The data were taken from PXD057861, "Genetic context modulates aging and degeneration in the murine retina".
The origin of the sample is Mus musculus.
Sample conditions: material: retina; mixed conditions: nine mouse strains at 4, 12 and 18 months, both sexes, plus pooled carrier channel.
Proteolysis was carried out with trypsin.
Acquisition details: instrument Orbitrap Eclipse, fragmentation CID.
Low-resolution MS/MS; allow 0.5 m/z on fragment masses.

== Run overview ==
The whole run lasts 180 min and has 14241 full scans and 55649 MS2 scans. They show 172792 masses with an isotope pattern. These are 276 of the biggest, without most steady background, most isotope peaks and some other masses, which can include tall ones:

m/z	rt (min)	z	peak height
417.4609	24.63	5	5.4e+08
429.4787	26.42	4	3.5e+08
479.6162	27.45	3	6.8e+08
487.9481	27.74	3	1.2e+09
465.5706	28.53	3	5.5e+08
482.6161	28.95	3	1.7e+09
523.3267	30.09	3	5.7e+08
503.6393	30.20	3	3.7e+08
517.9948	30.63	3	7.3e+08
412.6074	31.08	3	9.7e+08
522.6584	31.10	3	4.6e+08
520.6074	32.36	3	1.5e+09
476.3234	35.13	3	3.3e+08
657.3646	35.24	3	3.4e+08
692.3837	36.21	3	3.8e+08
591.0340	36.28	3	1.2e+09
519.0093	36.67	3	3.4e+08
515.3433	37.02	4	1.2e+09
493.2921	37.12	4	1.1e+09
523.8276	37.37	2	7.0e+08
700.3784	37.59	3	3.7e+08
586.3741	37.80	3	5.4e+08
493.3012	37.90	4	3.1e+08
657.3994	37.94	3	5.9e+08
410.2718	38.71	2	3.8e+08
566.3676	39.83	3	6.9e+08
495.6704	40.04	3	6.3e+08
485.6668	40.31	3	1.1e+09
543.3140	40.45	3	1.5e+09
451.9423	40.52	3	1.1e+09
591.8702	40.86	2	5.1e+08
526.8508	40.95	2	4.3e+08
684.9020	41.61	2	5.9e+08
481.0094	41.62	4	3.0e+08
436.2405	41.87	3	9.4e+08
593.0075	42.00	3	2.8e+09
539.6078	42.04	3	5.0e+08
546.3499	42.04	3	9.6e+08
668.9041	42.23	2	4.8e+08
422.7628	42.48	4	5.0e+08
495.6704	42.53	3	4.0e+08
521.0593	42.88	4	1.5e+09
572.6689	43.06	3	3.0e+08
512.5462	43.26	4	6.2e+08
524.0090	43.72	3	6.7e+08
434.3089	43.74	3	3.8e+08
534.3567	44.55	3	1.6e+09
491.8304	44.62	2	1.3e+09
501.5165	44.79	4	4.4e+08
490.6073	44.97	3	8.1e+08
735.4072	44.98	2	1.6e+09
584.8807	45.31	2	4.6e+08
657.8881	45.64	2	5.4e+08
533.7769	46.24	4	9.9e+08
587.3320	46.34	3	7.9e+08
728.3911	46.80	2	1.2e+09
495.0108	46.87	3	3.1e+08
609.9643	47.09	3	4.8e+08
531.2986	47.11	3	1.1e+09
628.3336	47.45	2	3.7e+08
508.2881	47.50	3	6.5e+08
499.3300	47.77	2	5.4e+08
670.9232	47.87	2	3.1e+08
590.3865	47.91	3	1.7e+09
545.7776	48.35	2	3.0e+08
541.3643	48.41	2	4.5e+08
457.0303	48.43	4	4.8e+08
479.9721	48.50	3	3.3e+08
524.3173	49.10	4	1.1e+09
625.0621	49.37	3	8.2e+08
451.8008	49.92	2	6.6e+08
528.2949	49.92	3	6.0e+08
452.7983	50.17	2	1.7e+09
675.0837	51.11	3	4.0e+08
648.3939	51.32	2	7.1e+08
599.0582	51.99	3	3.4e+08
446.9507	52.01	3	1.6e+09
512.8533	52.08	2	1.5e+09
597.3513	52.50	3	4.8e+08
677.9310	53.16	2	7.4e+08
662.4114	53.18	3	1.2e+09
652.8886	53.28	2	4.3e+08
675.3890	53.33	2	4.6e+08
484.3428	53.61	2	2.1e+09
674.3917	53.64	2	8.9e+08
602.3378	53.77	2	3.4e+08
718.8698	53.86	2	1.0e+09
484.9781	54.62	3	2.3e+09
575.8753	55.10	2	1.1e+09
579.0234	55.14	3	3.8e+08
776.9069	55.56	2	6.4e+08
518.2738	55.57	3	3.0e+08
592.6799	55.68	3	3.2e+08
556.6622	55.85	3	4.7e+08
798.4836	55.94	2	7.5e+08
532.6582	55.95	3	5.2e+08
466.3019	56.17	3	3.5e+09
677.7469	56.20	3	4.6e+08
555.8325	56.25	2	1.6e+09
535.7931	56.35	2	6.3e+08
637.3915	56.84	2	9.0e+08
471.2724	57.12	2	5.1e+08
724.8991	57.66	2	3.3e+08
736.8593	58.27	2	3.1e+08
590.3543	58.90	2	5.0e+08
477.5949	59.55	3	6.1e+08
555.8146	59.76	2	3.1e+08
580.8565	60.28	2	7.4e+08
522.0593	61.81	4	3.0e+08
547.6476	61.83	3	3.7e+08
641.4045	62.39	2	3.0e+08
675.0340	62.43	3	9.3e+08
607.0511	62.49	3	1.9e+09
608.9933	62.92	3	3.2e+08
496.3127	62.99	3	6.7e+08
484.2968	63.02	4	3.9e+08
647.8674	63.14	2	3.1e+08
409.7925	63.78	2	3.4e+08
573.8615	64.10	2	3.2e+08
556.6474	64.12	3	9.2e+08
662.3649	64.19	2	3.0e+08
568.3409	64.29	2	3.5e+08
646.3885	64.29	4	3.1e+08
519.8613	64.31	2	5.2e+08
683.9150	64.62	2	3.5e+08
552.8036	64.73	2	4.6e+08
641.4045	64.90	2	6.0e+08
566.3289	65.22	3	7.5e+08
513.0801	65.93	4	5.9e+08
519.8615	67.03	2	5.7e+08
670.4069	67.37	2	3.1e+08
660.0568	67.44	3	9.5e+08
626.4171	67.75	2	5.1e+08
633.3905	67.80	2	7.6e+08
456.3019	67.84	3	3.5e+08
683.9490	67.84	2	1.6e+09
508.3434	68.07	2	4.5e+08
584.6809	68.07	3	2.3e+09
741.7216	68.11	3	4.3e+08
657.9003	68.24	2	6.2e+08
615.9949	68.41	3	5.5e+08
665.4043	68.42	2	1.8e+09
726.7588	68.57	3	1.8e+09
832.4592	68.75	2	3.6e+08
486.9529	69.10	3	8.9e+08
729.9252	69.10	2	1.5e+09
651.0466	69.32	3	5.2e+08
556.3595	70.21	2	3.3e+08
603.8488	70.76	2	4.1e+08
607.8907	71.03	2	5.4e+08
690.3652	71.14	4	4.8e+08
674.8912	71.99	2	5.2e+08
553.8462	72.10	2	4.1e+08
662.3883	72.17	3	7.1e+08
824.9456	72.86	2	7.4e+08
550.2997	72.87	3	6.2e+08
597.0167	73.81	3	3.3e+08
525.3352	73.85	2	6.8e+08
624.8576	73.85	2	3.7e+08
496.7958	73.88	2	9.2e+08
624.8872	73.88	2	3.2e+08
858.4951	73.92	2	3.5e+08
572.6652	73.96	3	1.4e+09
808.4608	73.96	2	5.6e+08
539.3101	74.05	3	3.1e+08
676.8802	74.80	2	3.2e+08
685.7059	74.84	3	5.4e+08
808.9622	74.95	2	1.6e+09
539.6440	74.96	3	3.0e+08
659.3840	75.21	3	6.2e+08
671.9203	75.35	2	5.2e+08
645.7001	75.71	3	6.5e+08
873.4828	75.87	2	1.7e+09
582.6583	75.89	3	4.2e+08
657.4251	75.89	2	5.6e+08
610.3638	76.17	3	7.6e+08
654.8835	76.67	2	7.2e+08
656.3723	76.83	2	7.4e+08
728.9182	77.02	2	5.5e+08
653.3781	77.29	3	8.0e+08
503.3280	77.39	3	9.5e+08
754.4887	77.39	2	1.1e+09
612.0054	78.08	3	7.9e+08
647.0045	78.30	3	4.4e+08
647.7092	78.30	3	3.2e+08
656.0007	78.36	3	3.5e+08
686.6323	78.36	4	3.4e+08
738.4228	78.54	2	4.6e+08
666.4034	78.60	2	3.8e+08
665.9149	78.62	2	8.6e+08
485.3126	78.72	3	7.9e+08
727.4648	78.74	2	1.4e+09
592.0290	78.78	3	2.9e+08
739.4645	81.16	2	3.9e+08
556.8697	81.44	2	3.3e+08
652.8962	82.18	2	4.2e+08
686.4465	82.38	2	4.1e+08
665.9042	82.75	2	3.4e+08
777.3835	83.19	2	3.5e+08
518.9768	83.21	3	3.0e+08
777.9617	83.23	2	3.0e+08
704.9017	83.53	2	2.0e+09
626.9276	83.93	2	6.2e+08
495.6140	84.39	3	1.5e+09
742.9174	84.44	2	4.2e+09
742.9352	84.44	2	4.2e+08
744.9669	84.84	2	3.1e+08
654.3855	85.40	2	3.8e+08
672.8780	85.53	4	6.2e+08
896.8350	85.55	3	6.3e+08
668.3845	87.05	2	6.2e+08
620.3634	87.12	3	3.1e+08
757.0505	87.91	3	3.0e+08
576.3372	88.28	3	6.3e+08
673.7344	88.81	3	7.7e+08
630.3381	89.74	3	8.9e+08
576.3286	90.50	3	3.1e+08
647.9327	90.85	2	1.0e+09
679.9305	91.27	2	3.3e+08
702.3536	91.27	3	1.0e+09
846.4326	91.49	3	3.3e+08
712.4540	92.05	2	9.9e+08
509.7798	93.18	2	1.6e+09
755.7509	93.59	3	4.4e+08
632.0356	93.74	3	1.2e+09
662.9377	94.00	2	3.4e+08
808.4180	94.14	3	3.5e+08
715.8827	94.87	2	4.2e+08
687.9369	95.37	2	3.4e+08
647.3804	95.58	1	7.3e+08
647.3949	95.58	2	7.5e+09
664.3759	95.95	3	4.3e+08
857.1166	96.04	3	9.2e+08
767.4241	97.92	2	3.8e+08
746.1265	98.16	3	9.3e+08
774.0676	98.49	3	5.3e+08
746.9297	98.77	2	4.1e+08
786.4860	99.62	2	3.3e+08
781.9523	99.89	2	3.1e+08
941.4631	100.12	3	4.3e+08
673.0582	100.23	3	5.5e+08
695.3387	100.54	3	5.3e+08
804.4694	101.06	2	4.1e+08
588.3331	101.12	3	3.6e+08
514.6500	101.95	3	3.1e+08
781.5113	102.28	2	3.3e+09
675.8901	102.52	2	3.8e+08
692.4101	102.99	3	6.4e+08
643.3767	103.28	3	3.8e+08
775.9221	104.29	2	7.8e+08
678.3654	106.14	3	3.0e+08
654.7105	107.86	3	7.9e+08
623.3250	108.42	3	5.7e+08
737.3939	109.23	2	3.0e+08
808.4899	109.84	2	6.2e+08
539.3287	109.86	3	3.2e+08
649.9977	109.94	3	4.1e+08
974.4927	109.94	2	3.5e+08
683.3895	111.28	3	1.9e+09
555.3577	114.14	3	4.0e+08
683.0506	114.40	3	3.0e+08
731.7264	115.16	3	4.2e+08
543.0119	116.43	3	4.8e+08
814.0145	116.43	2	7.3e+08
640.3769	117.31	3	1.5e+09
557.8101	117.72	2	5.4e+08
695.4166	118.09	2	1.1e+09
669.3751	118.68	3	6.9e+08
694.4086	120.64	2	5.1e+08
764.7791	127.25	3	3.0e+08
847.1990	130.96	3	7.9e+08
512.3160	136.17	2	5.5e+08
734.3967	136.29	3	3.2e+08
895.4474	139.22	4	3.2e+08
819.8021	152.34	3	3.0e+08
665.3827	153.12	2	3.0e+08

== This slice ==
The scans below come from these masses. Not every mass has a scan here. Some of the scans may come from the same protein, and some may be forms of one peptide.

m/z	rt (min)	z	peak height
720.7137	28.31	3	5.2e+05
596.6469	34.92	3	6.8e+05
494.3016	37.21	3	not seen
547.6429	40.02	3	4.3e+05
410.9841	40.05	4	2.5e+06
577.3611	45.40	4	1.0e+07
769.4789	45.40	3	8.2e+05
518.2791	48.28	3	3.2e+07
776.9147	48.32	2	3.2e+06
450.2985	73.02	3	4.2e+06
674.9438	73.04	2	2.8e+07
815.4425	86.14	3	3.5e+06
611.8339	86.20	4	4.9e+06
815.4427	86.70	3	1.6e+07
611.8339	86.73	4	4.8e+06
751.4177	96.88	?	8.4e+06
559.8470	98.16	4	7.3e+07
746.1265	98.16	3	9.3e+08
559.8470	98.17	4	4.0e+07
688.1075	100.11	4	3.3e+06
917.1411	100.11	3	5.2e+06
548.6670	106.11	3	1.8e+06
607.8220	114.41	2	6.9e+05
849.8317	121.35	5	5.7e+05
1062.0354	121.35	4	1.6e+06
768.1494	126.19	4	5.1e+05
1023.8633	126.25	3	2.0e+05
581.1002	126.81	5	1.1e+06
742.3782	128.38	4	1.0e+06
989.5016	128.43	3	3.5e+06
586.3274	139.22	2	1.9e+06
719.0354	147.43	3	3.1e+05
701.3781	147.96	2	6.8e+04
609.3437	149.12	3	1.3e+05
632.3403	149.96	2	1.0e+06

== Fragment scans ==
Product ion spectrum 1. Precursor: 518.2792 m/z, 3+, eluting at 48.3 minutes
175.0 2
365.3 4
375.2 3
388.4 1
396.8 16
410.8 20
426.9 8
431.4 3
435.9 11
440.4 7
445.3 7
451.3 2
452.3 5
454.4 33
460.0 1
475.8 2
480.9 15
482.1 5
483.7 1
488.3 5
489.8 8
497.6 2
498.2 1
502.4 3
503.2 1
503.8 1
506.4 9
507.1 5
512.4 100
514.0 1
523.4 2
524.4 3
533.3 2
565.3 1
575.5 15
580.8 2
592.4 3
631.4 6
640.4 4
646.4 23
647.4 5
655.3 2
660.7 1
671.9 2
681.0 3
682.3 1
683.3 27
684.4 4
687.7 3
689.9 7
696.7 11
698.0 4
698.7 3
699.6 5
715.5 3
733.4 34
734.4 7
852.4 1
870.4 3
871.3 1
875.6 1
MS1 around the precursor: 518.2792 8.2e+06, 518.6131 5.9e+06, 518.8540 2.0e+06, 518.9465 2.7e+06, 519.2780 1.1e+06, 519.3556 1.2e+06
Peptide candidates:
- [TMTpro]-FAC[Carbamidomethyl]HSASLTVR | high, 99%
What each peak is: y3 = 375.2, b4²⁺ = 410.8, y8-H2O²⁺ = 426.9, y8²⁺ = 435.9, b1 = 452.3, b5²⁺ = 454.4, b6-H2O²⁺ = 480.9, y4 = 488.3, b6²⁺ = 489.8, precursor-H2O³⁺ = 512.4, b2 = 523.4, b7²⁺ = 533.3, y5 = 575.5, b9²⁺ = 640.4, y6 = 646.4, y6+i = 647.4, b3 = 683.3, b3+i = 684.4, b10²⁺ = 689.9, y7 = 733.4, y7+i = 734.4

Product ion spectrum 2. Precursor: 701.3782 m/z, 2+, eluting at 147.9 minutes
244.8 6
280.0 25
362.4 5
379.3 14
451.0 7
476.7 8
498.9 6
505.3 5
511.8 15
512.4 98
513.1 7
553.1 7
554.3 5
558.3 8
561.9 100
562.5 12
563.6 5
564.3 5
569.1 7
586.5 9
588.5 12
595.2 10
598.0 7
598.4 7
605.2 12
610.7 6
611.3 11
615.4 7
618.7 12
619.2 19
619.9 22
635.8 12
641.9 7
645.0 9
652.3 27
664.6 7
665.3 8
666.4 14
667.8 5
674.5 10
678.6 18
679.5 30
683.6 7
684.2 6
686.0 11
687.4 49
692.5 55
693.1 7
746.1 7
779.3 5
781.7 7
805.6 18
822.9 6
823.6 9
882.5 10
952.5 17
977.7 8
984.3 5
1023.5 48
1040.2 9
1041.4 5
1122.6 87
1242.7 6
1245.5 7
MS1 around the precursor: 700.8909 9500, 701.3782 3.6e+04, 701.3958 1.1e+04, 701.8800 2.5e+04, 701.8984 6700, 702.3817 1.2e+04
Peptide candidates:
- [TMTpro]-NWSLFAVNF | high, 99%
What each peak is: y2 = 280.0, y3 = 379.3, b2 = 605.2, b3-H2O = 674.5, y7-H2O = 779.3, b4 = 805.6, b5 = 952.5, b6 = 1023.5, b7 = 1122.6

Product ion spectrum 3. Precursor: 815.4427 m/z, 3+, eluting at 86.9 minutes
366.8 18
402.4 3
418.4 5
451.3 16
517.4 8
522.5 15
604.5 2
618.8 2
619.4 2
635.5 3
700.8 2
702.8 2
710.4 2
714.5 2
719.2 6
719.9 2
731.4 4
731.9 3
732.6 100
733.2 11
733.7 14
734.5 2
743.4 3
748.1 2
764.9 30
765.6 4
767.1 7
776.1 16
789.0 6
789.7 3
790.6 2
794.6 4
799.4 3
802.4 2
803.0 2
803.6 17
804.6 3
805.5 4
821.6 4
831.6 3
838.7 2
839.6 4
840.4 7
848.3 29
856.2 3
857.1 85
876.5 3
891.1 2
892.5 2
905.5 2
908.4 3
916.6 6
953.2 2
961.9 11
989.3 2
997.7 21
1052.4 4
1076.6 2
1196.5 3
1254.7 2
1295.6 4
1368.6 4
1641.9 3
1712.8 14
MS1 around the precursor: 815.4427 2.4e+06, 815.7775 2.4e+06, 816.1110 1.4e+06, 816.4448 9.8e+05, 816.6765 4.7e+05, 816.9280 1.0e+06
Peptide candidates:
- [TMTpro]-IVSNASC[Carbamidomethyl]TTNC[Carbamidomethyl]LSPLAK[TMTpro] | high, 99%
What each peak is: y4²⁺ = 366.8, b1 = 418.4, y1 = 451.3, b2 = 517.4, y2 = 522.5, b3 = 604.5, y3 = 635.5, y4-H2O = 714.5, y4 = 732.6, y11-H2O²⁺ = 776.1, y5-NH3 = 802.4, b13-H2O²⁺ = 848.3, b13²⁺ = 857.1, b6 = 876.5, b15²⁺ = 961.9, b16²⁺ = 997.7, b13 = 1712.8

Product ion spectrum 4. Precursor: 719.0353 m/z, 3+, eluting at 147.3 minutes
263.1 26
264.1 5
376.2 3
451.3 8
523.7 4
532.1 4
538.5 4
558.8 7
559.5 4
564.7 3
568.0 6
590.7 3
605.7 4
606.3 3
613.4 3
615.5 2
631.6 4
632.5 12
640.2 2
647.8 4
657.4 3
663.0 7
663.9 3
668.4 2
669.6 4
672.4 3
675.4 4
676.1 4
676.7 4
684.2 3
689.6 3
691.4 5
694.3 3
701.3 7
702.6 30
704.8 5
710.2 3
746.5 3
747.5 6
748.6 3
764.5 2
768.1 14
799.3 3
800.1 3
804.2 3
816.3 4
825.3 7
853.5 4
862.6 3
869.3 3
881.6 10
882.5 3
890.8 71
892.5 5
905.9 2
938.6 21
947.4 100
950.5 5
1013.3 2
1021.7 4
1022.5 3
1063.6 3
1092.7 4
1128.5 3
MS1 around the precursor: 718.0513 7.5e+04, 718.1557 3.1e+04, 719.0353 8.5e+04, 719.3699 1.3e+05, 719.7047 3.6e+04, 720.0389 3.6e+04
Peptide candidates:
- [TMTpro]-VTEIDNSAESAINMLPF | fairly high, 90%
What each peak is: y2 = 263.1, b9²⁺ = 632.5, b11-H2O²⁺ = 702.6, b4 = 747.5, b4+i = 748.6, b12²⁺ = 768.1, b5 = 862.6, b14-H2O²⁺ = 881.6, b14²⁺ = 890.8, y8 = 892.5, b15²⁺ = 947.4, y9 = 1021.7, y9+i = 1022.5, b7 = 1063.6

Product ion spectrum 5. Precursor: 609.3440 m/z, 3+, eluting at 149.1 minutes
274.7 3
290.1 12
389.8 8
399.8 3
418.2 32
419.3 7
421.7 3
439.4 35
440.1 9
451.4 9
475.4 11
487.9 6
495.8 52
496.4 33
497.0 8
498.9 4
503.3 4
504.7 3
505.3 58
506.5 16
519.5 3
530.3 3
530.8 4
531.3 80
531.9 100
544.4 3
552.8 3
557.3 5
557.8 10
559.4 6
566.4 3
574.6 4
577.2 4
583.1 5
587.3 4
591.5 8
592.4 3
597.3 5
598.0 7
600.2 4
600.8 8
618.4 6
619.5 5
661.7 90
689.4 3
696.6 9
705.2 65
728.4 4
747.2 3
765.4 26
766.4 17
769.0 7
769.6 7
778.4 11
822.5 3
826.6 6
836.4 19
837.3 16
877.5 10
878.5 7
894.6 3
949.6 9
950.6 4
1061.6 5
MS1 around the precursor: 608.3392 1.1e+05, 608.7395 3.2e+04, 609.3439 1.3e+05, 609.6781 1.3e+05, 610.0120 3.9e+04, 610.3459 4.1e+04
Peptide candidates:
- [TMTpro]-TLMQVLAFLSQDR | high, 99%
What each peak is: y2 = 290.1, b4²⁺ = 389.8, y3 = 418.2, y3+i = 419.3, b5²⁺ = 439.4, y8²⁺ = 475.4, b6²⁺ = 495.8, y4 = 505.3, y4+i = 506.5, b7²⁺ = 531.3, y5 = 618.4, b9²⁺ = 661.7, b10²⁺ = 705.2, y6 = 765.4, b11²⁺ = 769.0, b4 = 778.4, b12²⁺ = 826.6, y7 = 836.4, b5 = 877.5, b5+i = 878.5, y8 = 949.6, y8+i = 950.6, b7 = 1061.6

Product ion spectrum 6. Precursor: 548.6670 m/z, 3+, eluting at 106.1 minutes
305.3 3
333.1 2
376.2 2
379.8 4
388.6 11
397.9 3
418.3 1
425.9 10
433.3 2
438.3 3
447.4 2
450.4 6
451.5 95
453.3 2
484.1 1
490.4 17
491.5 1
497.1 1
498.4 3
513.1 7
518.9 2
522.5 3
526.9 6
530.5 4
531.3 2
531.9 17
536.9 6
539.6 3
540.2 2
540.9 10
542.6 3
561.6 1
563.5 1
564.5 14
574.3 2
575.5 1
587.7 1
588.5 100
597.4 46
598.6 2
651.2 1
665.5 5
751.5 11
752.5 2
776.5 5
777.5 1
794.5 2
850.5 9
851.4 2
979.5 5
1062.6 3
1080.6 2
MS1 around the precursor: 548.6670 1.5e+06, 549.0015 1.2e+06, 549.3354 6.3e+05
Peptide candidates:
- [TMTpro]-IEGFVETLK[TMTpro] | high, 99%
What each peak is: y4²⁺ = 397.9, b5²⁺ = 425.9, y5²⁺ = 447.4, y1 = 451.5, b6²⁺ = 490.4, b7-H2O²⁺ = 531.9, y2 = 564.5, b8-H2O²⁺ = 588.5, b8²⁺ = 597.4, y3 = 665.5, b4 = 751.5, b4+i = 752.5, b5 = 850.5, b5+i = 851.4, b6 = 979.5

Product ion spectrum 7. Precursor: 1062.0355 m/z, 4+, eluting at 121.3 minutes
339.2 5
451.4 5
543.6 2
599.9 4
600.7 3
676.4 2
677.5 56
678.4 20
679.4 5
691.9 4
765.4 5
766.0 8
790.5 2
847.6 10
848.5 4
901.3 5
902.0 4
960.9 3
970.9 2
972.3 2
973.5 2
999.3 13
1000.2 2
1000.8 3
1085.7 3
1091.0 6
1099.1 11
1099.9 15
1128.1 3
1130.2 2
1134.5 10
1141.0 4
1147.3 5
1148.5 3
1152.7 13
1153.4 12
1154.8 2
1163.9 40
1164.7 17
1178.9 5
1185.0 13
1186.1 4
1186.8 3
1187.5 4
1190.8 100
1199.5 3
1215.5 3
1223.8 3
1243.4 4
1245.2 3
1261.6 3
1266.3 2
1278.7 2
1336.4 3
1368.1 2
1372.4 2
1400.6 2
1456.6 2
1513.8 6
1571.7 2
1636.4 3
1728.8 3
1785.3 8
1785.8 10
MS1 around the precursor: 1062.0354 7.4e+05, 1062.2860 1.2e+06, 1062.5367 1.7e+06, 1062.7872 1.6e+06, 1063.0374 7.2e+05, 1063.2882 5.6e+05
Peptide candidates:
- [TMTpro]-C[Carbamidomethyl]SEGSFLLTTFPRPVTVEPMDQLDDEEGLPEK[TMTpro] | fairly high, 90%
What each peak is: y1 = 451.4, y3 = 677.5, y3+i = 678.4, y4 = 790.5, y5 = 847.6, y5+i = 848.5, b6 = 972.3, b15²⁺ = 999.3, b7 = 1085.7, b17²⁺ = 1099.1, b18²⁺ = 1163.9, b10 = 1400.6

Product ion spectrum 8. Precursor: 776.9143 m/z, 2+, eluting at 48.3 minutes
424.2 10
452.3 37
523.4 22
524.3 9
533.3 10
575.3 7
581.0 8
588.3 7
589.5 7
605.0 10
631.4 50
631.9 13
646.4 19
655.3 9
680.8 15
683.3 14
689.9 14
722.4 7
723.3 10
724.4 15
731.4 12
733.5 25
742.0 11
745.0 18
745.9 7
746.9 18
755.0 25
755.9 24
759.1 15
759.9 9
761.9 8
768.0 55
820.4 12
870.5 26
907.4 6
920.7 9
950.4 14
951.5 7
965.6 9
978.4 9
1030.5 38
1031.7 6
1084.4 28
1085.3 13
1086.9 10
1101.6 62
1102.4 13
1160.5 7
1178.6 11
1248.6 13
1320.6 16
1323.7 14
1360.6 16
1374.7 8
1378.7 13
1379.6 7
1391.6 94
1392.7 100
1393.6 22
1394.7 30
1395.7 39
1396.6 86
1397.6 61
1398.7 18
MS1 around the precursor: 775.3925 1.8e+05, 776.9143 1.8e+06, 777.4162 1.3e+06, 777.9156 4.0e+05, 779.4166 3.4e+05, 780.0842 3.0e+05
The same neutral mass as scan 1, at another charge and at about the same time. Recurring here: scan 1's b1, b2, b3, b7²⁺, b10²⁺, y5, y6 and y7.
Peptide candidates:
- [TMTpro]-FAC[Carbamidomethyl]HSASLTVR | high, 99%
What each peak is: b1 = 452.3, b2 = 523.4, b2+i = 524.3, b7²⁺ = 533.3, y5 = 575.3, b8-H2O²⁺ = 581.0, y6 = 646.4, a3 = 655.3, b3 = 683.3, b10²⁺ = 689.9, y7 = 733.5, precursor-H2O²⁺ = 768.0, b4 = 820.4, y8 = 870.5, b5 = 907.4, a6 = 950.4, b6 = 978.4, y9 = 1030.5, y10 = 1101.6, y10+i = 1102.4, b8-H2O = 1160.5, b8 = 1178.6, b10-H2O = 1360.6, b10 = 1378.7, b10+i = 1379.6

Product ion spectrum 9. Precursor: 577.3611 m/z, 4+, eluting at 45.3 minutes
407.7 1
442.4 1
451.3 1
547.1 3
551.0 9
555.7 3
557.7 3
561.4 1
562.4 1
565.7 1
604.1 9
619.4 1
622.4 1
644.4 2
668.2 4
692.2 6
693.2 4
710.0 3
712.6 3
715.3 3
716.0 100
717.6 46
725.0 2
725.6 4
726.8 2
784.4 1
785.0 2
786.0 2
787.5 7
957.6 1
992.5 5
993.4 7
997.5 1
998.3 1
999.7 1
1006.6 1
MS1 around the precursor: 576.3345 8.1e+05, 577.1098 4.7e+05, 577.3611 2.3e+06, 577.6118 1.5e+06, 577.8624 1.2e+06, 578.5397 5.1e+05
Peptide candidates:
- [TMTpro]-AYEK[TMTpro]PPEK[TMTpro]K[TMTpro] | fairly high, 90%
What each peak is: b4²⁺ = 551.0, y4²⁺ = 555.7, y5²⁺ = 604.1, b3 = 668.2, b7²⁺ = 712.6

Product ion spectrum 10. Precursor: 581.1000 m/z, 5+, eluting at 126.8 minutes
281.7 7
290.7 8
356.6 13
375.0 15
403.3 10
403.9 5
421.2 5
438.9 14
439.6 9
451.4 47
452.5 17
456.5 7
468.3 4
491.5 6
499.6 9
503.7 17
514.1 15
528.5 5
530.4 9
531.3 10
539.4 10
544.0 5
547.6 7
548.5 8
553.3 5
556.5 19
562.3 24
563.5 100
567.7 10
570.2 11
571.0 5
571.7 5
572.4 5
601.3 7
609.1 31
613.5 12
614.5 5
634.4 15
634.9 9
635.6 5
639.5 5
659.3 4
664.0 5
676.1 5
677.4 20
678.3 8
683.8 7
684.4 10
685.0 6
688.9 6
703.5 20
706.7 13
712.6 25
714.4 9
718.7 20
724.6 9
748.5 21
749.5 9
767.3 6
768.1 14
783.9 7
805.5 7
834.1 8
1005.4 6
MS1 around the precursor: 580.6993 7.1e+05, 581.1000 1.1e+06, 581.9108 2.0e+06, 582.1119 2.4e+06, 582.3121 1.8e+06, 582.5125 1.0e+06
Peptide candidates:
- [TMTpro]-WGEAGAEYVVESTGVFTTMEK[TMTpro] picked at isotope +2 | high, 99%
What each peak is: y2²⁺ = 290.7, y1 = 451.4, y1+i = 452.5, b2 = 548.5, y2-H2O = 562.3, y2-NH3 = 563.5, y8²⁺ = 609.1, b3 = 677.4, b3+i = 678.3, b4 or b11²⁺ = 748.5, b5 = 805.5, b7 = 1005.4

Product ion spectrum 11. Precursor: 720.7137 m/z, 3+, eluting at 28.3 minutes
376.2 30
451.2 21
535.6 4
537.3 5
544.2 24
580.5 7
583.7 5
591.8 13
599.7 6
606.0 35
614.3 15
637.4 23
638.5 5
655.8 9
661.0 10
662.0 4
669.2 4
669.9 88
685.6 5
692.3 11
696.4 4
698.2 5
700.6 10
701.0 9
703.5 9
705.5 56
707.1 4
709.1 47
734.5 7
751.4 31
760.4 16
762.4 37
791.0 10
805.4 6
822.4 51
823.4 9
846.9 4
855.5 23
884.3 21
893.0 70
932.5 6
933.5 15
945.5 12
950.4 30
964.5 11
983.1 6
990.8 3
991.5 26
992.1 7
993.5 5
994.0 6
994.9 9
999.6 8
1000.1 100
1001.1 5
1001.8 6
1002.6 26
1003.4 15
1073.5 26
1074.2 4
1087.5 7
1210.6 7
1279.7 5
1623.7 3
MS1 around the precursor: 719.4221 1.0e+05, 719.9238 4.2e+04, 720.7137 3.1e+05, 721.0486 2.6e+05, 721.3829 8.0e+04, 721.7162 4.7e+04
Peptide candidates:
- [TMTpro]-APGTEGQQHQANGEK[TMTpro] | high, 99%
What each peak is: b1 = 376.2, y1 = 451.2, b8²⁺ = 537.3, y7²⁺ = 544.2, b9²⁺ = 606.0, b4-NH3 = 614.3, y3 = 637.4, y3+i = 638.5, b10-H2O²⁺ = 661.0, b10²⁺ = 669.9, y10-NH3²⁺ or y10-H2O²⁺ = 692.3, b11-H2O²⁺ = 696.4, y10²⁺ = 701.0, b11²⁺ = 705.5, y4-NH3 = 734.5, y4 = 751.4, b5 = 760.4, b12²⁺ = 762.4, b13²⁺ = 791.0, y5-NH3 = 805.4, y5 = 822.4, y5+i = 823.4, b14²⁺ = 855.5, y14²⁺ = 893.0, y6-H2O = 932.5, y6-NH3 = 933.5, b7 = 945.5, y6 = 950.4, b8 = 1073.5, y7 = 1087.5, b9 = 1210.6

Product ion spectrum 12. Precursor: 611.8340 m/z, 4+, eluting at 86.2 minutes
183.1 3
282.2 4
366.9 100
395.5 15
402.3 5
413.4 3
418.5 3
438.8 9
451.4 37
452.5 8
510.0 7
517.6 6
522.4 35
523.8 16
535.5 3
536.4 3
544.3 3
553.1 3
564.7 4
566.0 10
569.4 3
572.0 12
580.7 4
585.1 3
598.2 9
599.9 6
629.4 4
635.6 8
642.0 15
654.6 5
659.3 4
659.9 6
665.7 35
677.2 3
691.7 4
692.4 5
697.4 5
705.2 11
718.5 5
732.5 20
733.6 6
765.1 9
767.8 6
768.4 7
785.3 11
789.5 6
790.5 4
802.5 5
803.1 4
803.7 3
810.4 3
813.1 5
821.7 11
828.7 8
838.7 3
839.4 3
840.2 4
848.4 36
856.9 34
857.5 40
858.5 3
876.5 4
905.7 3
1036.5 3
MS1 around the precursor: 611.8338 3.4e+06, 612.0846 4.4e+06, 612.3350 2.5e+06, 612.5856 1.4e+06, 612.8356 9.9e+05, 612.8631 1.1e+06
The same neutral mass as scan 3, at another charge. Shared peaks include that scan's b1, b6, b13²⁺, y1, y2, y3, y4 and y4²⁺.
Peptide candidates:
- [TMTpro]-IVSNASC[Carbamidomethyl]TTNC[Carbamidomethyl]LSPLAK[TMTpro] | high, 99%
What each peak is: y4²⁺ = 366.9, b5²⁺ = 395.5, b1 = 418.5, b6²⁺ = 438.8, y1 = 451.4, y1+i = 452.5, y2 = 522.4, b8²⁺ = 569.4, y3 = 635.6, y9²⁺ = 654.6, y10²⁺ = 705.2, b4 = 718.5, y4 = 732.5, y4+i = 733.6, y11²⁺ = 785.3, b5 = 789.5, b5+i = 790.5, y5-NH3 = 802.5, y12²⁺ = 828.7, b13²⁺ = 856.9, b6 = 876.5, b7 = 1036.5

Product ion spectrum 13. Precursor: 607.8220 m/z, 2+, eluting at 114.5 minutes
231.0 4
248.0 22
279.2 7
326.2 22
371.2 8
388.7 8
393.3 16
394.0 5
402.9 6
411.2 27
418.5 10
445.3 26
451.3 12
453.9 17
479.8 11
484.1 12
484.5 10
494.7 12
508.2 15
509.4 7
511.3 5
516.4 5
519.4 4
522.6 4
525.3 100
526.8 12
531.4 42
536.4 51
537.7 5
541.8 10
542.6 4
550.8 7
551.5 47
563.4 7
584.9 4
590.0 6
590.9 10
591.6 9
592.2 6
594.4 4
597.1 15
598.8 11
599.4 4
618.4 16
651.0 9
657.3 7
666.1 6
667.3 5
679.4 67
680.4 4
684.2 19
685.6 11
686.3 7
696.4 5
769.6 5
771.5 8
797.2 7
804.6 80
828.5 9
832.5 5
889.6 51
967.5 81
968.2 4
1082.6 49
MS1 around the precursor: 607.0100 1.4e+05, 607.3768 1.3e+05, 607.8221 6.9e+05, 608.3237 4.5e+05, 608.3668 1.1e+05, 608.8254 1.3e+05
Peptide candidates:
- [TMTpro]-LISWYDN | high, 99%
What each peak is: y2-NH3 = 231.0, y2 = 248.0, y3 = 411.2, b1 = 418.5, b2 = 531.4, y4 = 597.1, precursor-H2O²⁺ = 598.8, b3 = 618.4, y5 = 684.2, y6 = 797.2, b4 = 804.6, b5 = 967.5, b6 = 1082.6

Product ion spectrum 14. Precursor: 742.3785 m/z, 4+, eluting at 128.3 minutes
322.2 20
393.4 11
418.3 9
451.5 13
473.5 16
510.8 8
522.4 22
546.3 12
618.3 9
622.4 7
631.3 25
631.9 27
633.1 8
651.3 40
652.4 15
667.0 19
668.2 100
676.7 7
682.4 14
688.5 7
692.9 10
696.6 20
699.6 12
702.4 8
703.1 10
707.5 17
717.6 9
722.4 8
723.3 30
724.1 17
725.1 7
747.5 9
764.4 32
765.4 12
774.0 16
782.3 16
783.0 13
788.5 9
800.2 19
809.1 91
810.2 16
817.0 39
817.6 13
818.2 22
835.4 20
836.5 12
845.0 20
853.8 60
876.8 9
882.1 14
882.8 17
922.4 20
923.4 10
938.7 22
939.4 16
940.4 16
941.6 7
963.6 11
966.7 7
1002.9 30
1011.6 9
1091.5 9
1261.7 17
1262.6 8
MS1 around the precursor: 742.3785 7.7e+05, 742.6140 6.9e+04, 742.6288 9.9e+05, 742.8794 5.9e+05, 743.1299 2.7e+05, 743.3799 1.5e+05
Peptide candidates:
- [TMTpro]-LSLESEGANEGATAAPELSALEEAFR | high, 99%
What each peak is: y2 = 322.2, b1 = 418.3, y11-H2O²⁺ = 622.4, y11²⁺ = 631.3, y5 = 651.3, y5+i = 652.4, y12²⁺ = 667.0, y13²⁺ = 702.4, b4 = 747.5, y6 = 764.4, y6+i = 765.4, b13²⁺ = 782.3, y15²⁺ = 788.5, b14-H2O²⁺ = 809.1, y16²⁺ = 817.0, y7 = 835.4, y7+i = 836.5, b15²⁺ = 853.8, y8 = 922.4, y8+i = 923.4, y18²⁺ = 938.7, b6 = 963.6, b17²⁺ = 966.7, b8 = 1091.5, y11 = 1261.7, y11+i = 1262.6

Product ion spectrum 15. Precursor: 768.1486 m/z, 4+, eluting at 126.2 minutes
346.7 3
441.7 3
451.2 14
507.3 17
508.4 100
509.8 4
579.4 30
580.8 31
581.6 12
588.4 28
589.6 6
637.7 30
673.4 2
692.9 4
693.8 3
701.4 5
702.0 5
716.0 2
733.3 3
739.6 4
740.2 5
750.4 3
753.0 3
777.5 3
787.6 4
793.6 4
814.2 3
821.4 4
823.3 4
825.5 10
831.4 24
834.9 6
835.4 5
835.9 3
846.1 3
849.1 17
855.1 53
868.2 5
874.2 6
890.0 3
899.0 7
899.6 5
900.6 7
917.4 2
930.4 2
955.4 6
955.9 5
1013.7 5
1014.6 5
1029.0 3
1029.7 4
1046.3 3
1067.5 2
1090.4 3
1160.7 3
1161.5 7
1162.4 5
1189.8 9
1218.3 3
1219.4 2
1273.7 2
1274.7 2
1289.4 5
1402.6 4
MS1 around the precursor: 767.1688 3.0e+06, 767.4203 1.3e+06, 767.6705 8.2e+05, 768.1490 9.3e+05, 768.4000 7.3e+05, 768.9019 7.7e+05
Peptide candidates:
- [TMTpro]-GIIPTNLFLQDEDEDEDELAGK[TMTpro] | high, 99%
What each peak is: y4²⁺ = 346.7, y1 = 451.2, b7²⁺ = 507.3, y2 = 508.4, y3 = 579.4, b8²⁺ = 580.8, b3 = 588.4, b3+i = 589.6, b9²⁺ = 637.7, y11²⁺ = 777.5, y12²⁺ = 834.9, y13²⁺ = 899.0, b6 = 900.6, y14²⁺ = 955.4, b7 = 1013.7, y15²⁺ = 1029.0, b16²⁺ = 1067.5, b8 = 1160.7, b18²⁺ = 1189.8

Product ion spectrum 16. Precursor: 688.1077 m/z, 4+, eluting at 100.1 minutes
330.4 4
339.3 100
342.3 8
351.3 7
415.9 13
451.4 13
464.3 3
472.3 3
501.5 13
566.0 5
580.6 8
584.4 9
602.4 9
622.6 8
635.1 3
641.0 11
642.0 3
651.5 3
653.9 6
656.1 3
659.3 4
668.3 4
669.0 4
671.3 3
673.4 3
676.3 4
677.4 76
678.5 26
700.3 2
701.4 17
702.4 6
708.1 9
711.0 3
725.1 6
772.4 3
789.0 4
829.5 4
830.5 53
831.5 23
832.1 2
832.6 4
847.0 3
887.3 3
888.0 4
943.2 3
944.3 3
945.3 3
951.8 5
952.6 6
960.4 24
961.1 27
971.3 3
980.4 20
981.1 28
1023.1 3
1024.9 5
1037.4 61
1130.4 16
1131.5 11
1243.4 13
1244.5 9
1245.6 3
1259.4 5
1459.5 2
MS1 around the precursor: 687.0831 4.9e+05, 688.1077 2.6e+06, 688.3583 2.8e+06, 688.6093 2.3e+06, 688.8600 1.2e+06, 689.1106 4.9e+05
Against scan 7, this peptide measures about 1495.71 Da lighter. Recurring here: scan 7's y1 and y3. Moved by the same mass, divided by the ion's charge: scan 7's b18²⁺ to 415.9 (b5²⁺ here).
Peptide candidates:
- [TMTpro]-PVTVEPMDQLDDEEGLPEK[TMTpro] | high, 99%
What each peak is: y3²⁺ = 339.3, b5²⁺ = 415.9, y1 = 451.4, b2 = 501.5, b3-H2O = 584.4, b3 = 602.4, b9²⁺ = 651.5, y9²⁺ = 668.3, y3 = 677.4, y3+i = 678.5, b4 = 701.4, b4+i = 702.4, b10²⁺ = 708.1, y10²⁺ = 725.1, y11²⁺ = 789.0, y5-H2O = 829.5, b5 = 830.5, b5+i = 831.5, y14²⁺ = 960.4, b15²⁺ = 980.4, y15²⁺ = 1024.9, b16²⁺ = 1037.4

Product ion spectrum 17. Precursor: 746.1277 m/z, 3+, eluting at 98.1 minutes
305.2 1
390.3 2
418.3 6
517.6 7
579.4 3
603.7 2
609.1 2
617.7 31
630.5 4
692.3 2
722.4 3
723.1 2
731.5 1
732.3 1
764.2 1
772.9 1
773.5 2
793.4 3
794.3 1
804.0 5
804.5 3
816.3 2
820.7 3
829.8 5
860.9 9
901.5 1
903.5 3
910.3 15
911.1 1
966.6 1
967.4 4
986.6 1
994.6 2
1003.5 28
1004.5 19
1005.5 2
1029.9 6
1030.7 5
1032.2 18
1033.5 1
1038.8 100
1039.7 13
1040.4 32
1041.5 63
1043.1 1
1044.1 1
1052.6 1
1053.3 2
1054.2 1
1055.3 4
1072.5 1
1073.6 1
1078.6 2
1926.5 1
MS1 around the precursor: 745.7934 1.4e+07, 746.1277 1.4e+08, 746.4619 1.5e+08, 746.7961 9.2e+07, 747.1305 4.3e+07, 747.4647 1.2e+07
Peptide candidates:
- [TMTpro]-LVINGK[TMTpro]PITIFQER | high, 99%
What each peak is: b1 = 418.3, b2 = 517.6, y4 = 579.4, b6²⁺ = 617.7, b3 = 630.5, b8²⁺ = 722.4, y6 = 793.4, y6+i = 794.3, y11²⁺ = 804.0, b10-H2O²⁺ = 820.7, b10²⁺ = 829.8, y12²⁺ = 860.9, b11²⁺ = 903.5, y13²⁺ = 910.3, b12²⁺ = 967.4, y8 = 1003.5, y8+i = 1004.5

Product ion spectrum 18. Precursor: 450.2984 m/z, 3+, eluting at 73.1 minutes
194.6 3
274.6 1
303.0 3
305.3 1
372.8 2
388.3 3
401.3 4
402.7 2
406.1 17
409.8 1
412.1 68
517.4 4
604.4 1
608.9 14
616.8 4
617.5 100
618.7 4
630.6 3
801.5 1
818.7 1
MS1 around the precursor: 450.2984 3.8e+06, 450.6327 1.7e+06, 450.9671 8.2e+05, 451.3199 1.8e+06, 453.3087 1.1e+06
Compared with scan 17, the neutral mass is about 887.49 Da lighter. Shared peaks include scan 17's b2, b3 and b6²⁺.
Peptide candidates:
- [TMTpro]-LVINGK[TMTpro]P | high, 99%
What each peak is: b5²⁺ = 401.3, b2 = 517.4, b6²⁺ = 617.5, b3 = 630.6, b5 = 801.5

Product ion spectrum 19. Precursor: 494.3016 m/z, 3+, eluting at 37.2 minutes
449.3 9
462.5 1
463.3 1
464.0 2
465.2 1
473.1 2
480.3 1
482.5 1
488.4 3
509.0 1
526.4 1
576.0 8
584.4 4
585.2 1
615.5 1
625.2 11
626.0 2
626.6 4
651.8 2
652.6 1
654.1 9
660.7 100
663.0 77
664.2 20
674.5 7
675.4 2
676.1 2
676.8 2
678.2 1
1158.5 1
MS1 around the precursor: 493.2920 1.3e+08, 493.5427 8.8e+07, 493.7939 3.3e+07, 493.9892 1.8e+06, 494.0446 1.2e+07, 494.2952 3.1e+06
Peptide candidates:
- [TMTpro]-C[Carbamidomethyl]K[TMTpro]PGVVGR | fairly high, 90%
What each peak is: b2²⁺ = 449.3, precursor-H2O³⁺ = 488.4, b5²⁺ = 576.0, y6 = 584.4, y6+i = 585.2, b6²⁺ = 625.2, b7²⁺ = 654.1

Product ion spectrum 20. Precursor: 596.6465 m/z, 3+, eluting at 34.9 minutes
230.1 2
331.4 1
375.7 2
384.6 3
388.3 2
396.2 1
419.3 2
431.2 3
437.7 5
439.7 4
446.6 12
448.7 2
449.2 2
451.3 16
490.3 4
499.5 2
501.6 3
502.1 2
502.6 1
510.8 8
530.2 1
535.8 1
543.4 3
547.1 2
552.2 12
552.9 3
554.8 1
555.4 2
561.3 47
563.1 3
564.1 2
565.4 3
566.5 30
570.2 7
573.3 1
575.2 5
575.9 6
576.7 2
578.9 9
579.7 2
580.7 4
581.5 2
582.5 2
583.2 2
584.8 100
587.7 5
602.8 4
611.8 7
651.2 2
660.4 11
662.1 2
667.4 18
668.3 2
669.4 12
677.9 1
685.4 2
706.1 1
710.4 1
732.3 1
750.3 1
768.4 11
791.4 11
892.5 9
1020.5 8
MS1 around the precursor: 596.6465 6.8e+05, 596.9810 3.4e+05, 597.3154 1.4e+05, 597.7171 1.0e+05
Peptide candidates:
- [TMTpro]-NAGDETQTTDK[TMTpro] | high, 99%
What each peak is: b6-H2O²⁺ = 437.7, y5-H2O²⁺ = 439.7, b6²⁺ = 446.6, y1 = 451.3, b2 = 490.3, b7²⁺ = 510.8, b8-H2O²⁺ = 552.2, b8²⁺ = 561.3, y2 = 566.5, b9-H2O²⁺ = 602.8, b9²⁺ = 611.8, b10-H2O²⁺ = 660.4, y3 = 667.4, y3+i = 668.3, b10²⁺ = 669.4, y4 = 768.4, b5 = 791.4, b6 = 892.5, b7 = 1020.5

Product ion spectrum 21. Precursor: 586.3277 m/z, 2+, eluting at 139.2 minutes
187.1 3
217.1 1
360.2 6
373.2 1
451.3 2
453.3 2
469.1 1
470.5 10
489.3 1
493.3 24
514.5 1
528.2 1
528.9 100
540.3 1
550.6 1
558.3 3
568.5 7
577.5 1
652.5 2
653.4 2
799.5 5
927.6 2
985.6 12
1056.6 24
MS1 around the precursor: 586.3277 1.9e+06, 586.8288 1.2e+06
Peptide candidates:
- [TMTpro]-TVFFWAP | high, 99%
What each peak is: y2 = 187.1, y3 = 373.2, b4 = 799.5, b5 = 985.6, b6 = 1056.6

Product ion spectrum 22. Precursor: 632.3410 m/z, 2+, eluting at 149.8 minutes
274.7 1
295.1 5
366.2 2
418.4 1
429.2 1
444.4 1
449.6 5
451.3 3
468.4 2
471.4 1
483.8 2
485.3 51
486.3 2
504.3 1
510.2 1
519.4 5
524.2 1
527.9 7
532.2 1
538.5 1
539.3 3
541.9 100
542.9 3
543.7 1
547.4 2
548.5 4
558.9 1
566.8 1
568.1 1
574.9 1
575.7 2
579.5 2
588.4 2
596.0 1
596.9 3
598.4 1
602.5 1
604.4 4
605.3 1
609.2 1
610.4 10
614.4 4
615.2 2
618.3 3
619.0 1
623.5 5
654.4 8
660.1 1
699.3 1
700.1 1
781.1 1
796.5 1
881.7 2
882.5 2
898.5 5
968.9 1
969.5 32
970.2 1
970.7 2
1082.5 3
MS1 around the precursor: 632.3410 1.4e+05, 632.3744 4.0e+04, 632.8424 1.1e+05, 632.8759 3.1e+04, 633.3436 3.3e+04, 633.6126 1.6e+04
Peptide candidates:
- [TMTpro]-YWPFALY | high, 98%
What each peak is: y2 = 295.1, y5 = 610.4, precursor-H2O²⁺ = 623.5, b2 = 654.4, b4 = 898.5, b5 = 969.5, b6 = 1082.5

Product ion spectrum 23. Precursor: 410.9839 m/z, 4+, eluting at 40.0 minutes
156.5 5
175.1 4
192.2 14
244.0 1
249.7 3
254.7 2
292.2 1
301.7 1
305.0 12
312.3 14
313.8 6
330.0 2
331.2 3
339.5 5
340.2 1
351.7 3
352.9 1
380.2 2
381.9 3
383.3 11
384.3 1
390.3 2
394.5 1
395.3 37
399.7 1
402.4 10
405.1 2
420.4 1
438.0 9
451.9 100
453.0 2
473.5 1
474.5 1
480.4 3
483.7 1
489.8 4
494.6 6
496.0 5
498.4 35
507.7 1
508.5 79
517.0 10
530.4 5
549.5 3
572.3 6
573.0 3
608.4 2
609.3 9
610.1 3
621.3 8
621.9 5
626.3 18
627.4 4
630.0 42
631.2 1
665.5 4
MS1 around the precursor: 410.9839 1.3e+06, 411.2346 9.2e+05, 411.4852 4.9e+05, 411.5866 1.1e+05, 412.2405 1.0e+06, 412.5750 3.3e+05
Peptide candidates:
- [TMTpro]-RAEQLLQDAHR | high, 99%
What each peak is: y1 = 175.1, y3²⁺ = 192.2, y4²⁺ = 249.7, y2 = 312.3, y5²⁺ = 313.8, b3²⁺ = 331.2, y3 = 383.3, y3+i = 384.3, b4²⁺ = 395.3, b5²⁺ = 451.9, y4 = 498.4, b6²⁺ = 508.5, y5-H2O = 608.4, y5-NH3 = 609.3, b8-H2O²⁺ or b8-NH3²⁺ = 621.3, y5 = 626.3, y5+i = 627.4, b8²⁺ = 630.0, b9²⁺ = 665.5

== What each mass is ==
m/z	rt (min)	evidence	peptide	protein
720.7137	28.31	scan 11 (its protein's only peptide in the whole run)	[TMTpro]-APGTEGQQHQANGEK[TMTpro]	Faim2 (rests on one peptide)
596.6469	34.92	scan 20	[TMTpro]-NAGDETQTTDK[TMTpro]	Pdpn
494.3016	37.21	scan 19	[TMTpro]-C[Carbamidomethyl]K[TMTpro]PGVVGR	Lamb2
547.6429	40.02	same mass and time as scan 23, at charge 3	[TMTpro]-RAEQLLQDAHR	Lamb2
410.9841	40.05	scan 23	[TMTpro]-RAEQLLQDAHR	Lamb2
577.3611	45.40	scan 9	[TMTpro]-AYEK[TMTpro]PPEK[TMTpro]K[TMTpro]	Ilf2
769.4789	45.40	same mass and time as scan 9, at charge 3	[TMTpro]-AYEK[TMTpro]PPEK[TMTpro]K[TMTpro]	Ilf2
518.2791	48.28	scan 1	[TMTpro]-FAC[Carbamidomethyl]HSASLTVR	Nono
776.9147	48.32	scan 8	[TMTpro]-FAC[Carbamidomethyl]HSASLTVR	Nono
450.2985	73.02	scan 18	[TMTpro]-LVINGK[TMTpro]P	Gapdh (or a close relative)
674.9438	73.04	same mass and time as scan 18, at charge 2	[TMTpro]-LVINGK[TMTpro]P	Gapdh (or a close relative)
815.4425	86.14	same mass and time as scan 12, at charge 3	[TMTpro]-IVSNASC[Carbamidomethyl]TTNC[Carbamidomethyl]LSPLAK[TMTpro]	a variant or close relative of Gapdh
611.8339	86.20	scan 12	[TMTpro]-IVSNASC[Carbamidomethyl]TTNC[Carbamidomethyl]LSPLAK[TMTpro]	a variant or close relative of Gapdh
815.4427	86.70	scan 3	[TMTpro]-IVSNASC[Carbamidomethyl]TTNC[Carbamidomethyl]LSPLAK[TMTpro]	a variant or close relative of Gapdh
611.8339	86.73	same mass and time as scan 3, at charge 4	[TMTpro]-IVSNASC[Carbamidomethyl]TTNC[Carbamidomethyl]LSPLAK[TMTpro]	a variant or close relative of Gapdh
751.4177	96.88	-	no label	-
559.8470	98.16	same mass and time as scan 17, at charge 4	[TMTpro]-LVINGK[TMTpro]PITIFQER	Gapdh
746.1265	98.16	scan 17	[TMTpro]-LVINGK[TMTpro]PITIFQER	Gapdh
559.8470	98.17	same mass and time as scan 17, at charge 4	[TMTpro]-LVINGK[TMTpro]PITIFQER	Gapdh
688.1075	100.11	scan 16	[TMTpro]-PVTVEPMDQLDDEEGLPEK[TMTpro]	Nono
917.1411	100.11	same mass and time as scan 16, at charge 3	[TMTpro]-PVTVEPMDQLDDEEGLPEK[TMTpro]	Nono
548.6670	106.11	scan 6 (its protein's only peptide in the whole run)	[TMTpro]-IEGFVETLK[TMTpro]	Eif2b2 (rests on one peptide)
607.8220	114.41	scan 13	[TMTpro]-LISWYDN	Gapdh
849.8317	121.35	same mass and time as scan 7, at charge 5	[TMTpro]-C[Carbamidomethyl]SEGSFLLTTFPRPVTVEPMDQLDDEEGLPEK[TMTpro]	Nono
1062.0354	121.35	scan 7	[TMTpro]-C[Carbamidomethyl]SEGSFLLTTFPRPVTVEPMDQLDDEEGLPEK[TMTpro]	Nono
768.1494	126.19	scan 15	[TMTpro]-GIIPTNLFLQDEDEDEDELAGK[TMTpro]	Wfs1
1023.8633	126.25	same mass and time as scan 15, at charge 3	[TMTpro]-GIIPTNLFLQDEDEDEDELAGK[TMTpro]	Wfs1
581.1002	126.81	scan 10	[TMTpro]-WGEAGAEYVVESTGVFTTMEK[TMTpro] picked at isotope +2	Gapdh
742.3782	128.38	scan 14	[TMTpro]-LSLESEGANEGATAAPELSALEEAFR	Tppp
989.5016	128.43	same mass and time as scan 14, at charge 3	[TMTpro]-LSLESEGANEGATAAPELSALEEAFR	Tppp
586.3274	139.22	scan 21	[TMTpro]-TVFFWAP	Mpc2
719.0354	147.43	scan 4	[TMTpro]-VTEIDNSAESAINMLPF	Wfs1
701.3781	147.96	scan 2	[TMTpro]-NWSLFAVNF	Mpc2
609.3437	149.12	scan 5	[TMTpro]-TLMQVLAFLSQDR	Nif3l1
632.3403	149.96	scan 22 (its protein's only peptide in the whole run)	[TMTpro]-YWPFALY	Krtap8-1 (or a close relative), a contaminant (rests on one peptide)

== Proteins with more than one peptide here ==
- Scans 1, 7, 8 and 16: 3 peptides of Non-POU domain-containing octamer-binding protein (Nono, Q99K48). These scans cover residues 145-155 and 210-241 of its 473 residues.
- Scans 2 and 21: 2 peptides of Mitochondrial pyruvate carrier 2 (Mpc2, Q9D023). These scans cover residues 40-46 and 93-101 of its 127 residues.
- Scans 3, 10, 12, 13, 17 and 18: 5 peptides of Glyceraldehyde-3-phosphate dehydrogenase (Gapdh, P16858) or of its close relatives.
- Scans 4 and 15: 2 peptides of Wolframin (Wfs1, P56695). These scans cover residues 258-279 and 711-727 of its 890 residues.
- Scans 19 and 23: 2 peptides of Laminin subunit beta-2 (Lamb2, Q61292). These scans cover residues 805-812 and 1583-1593 of its 1799 residues.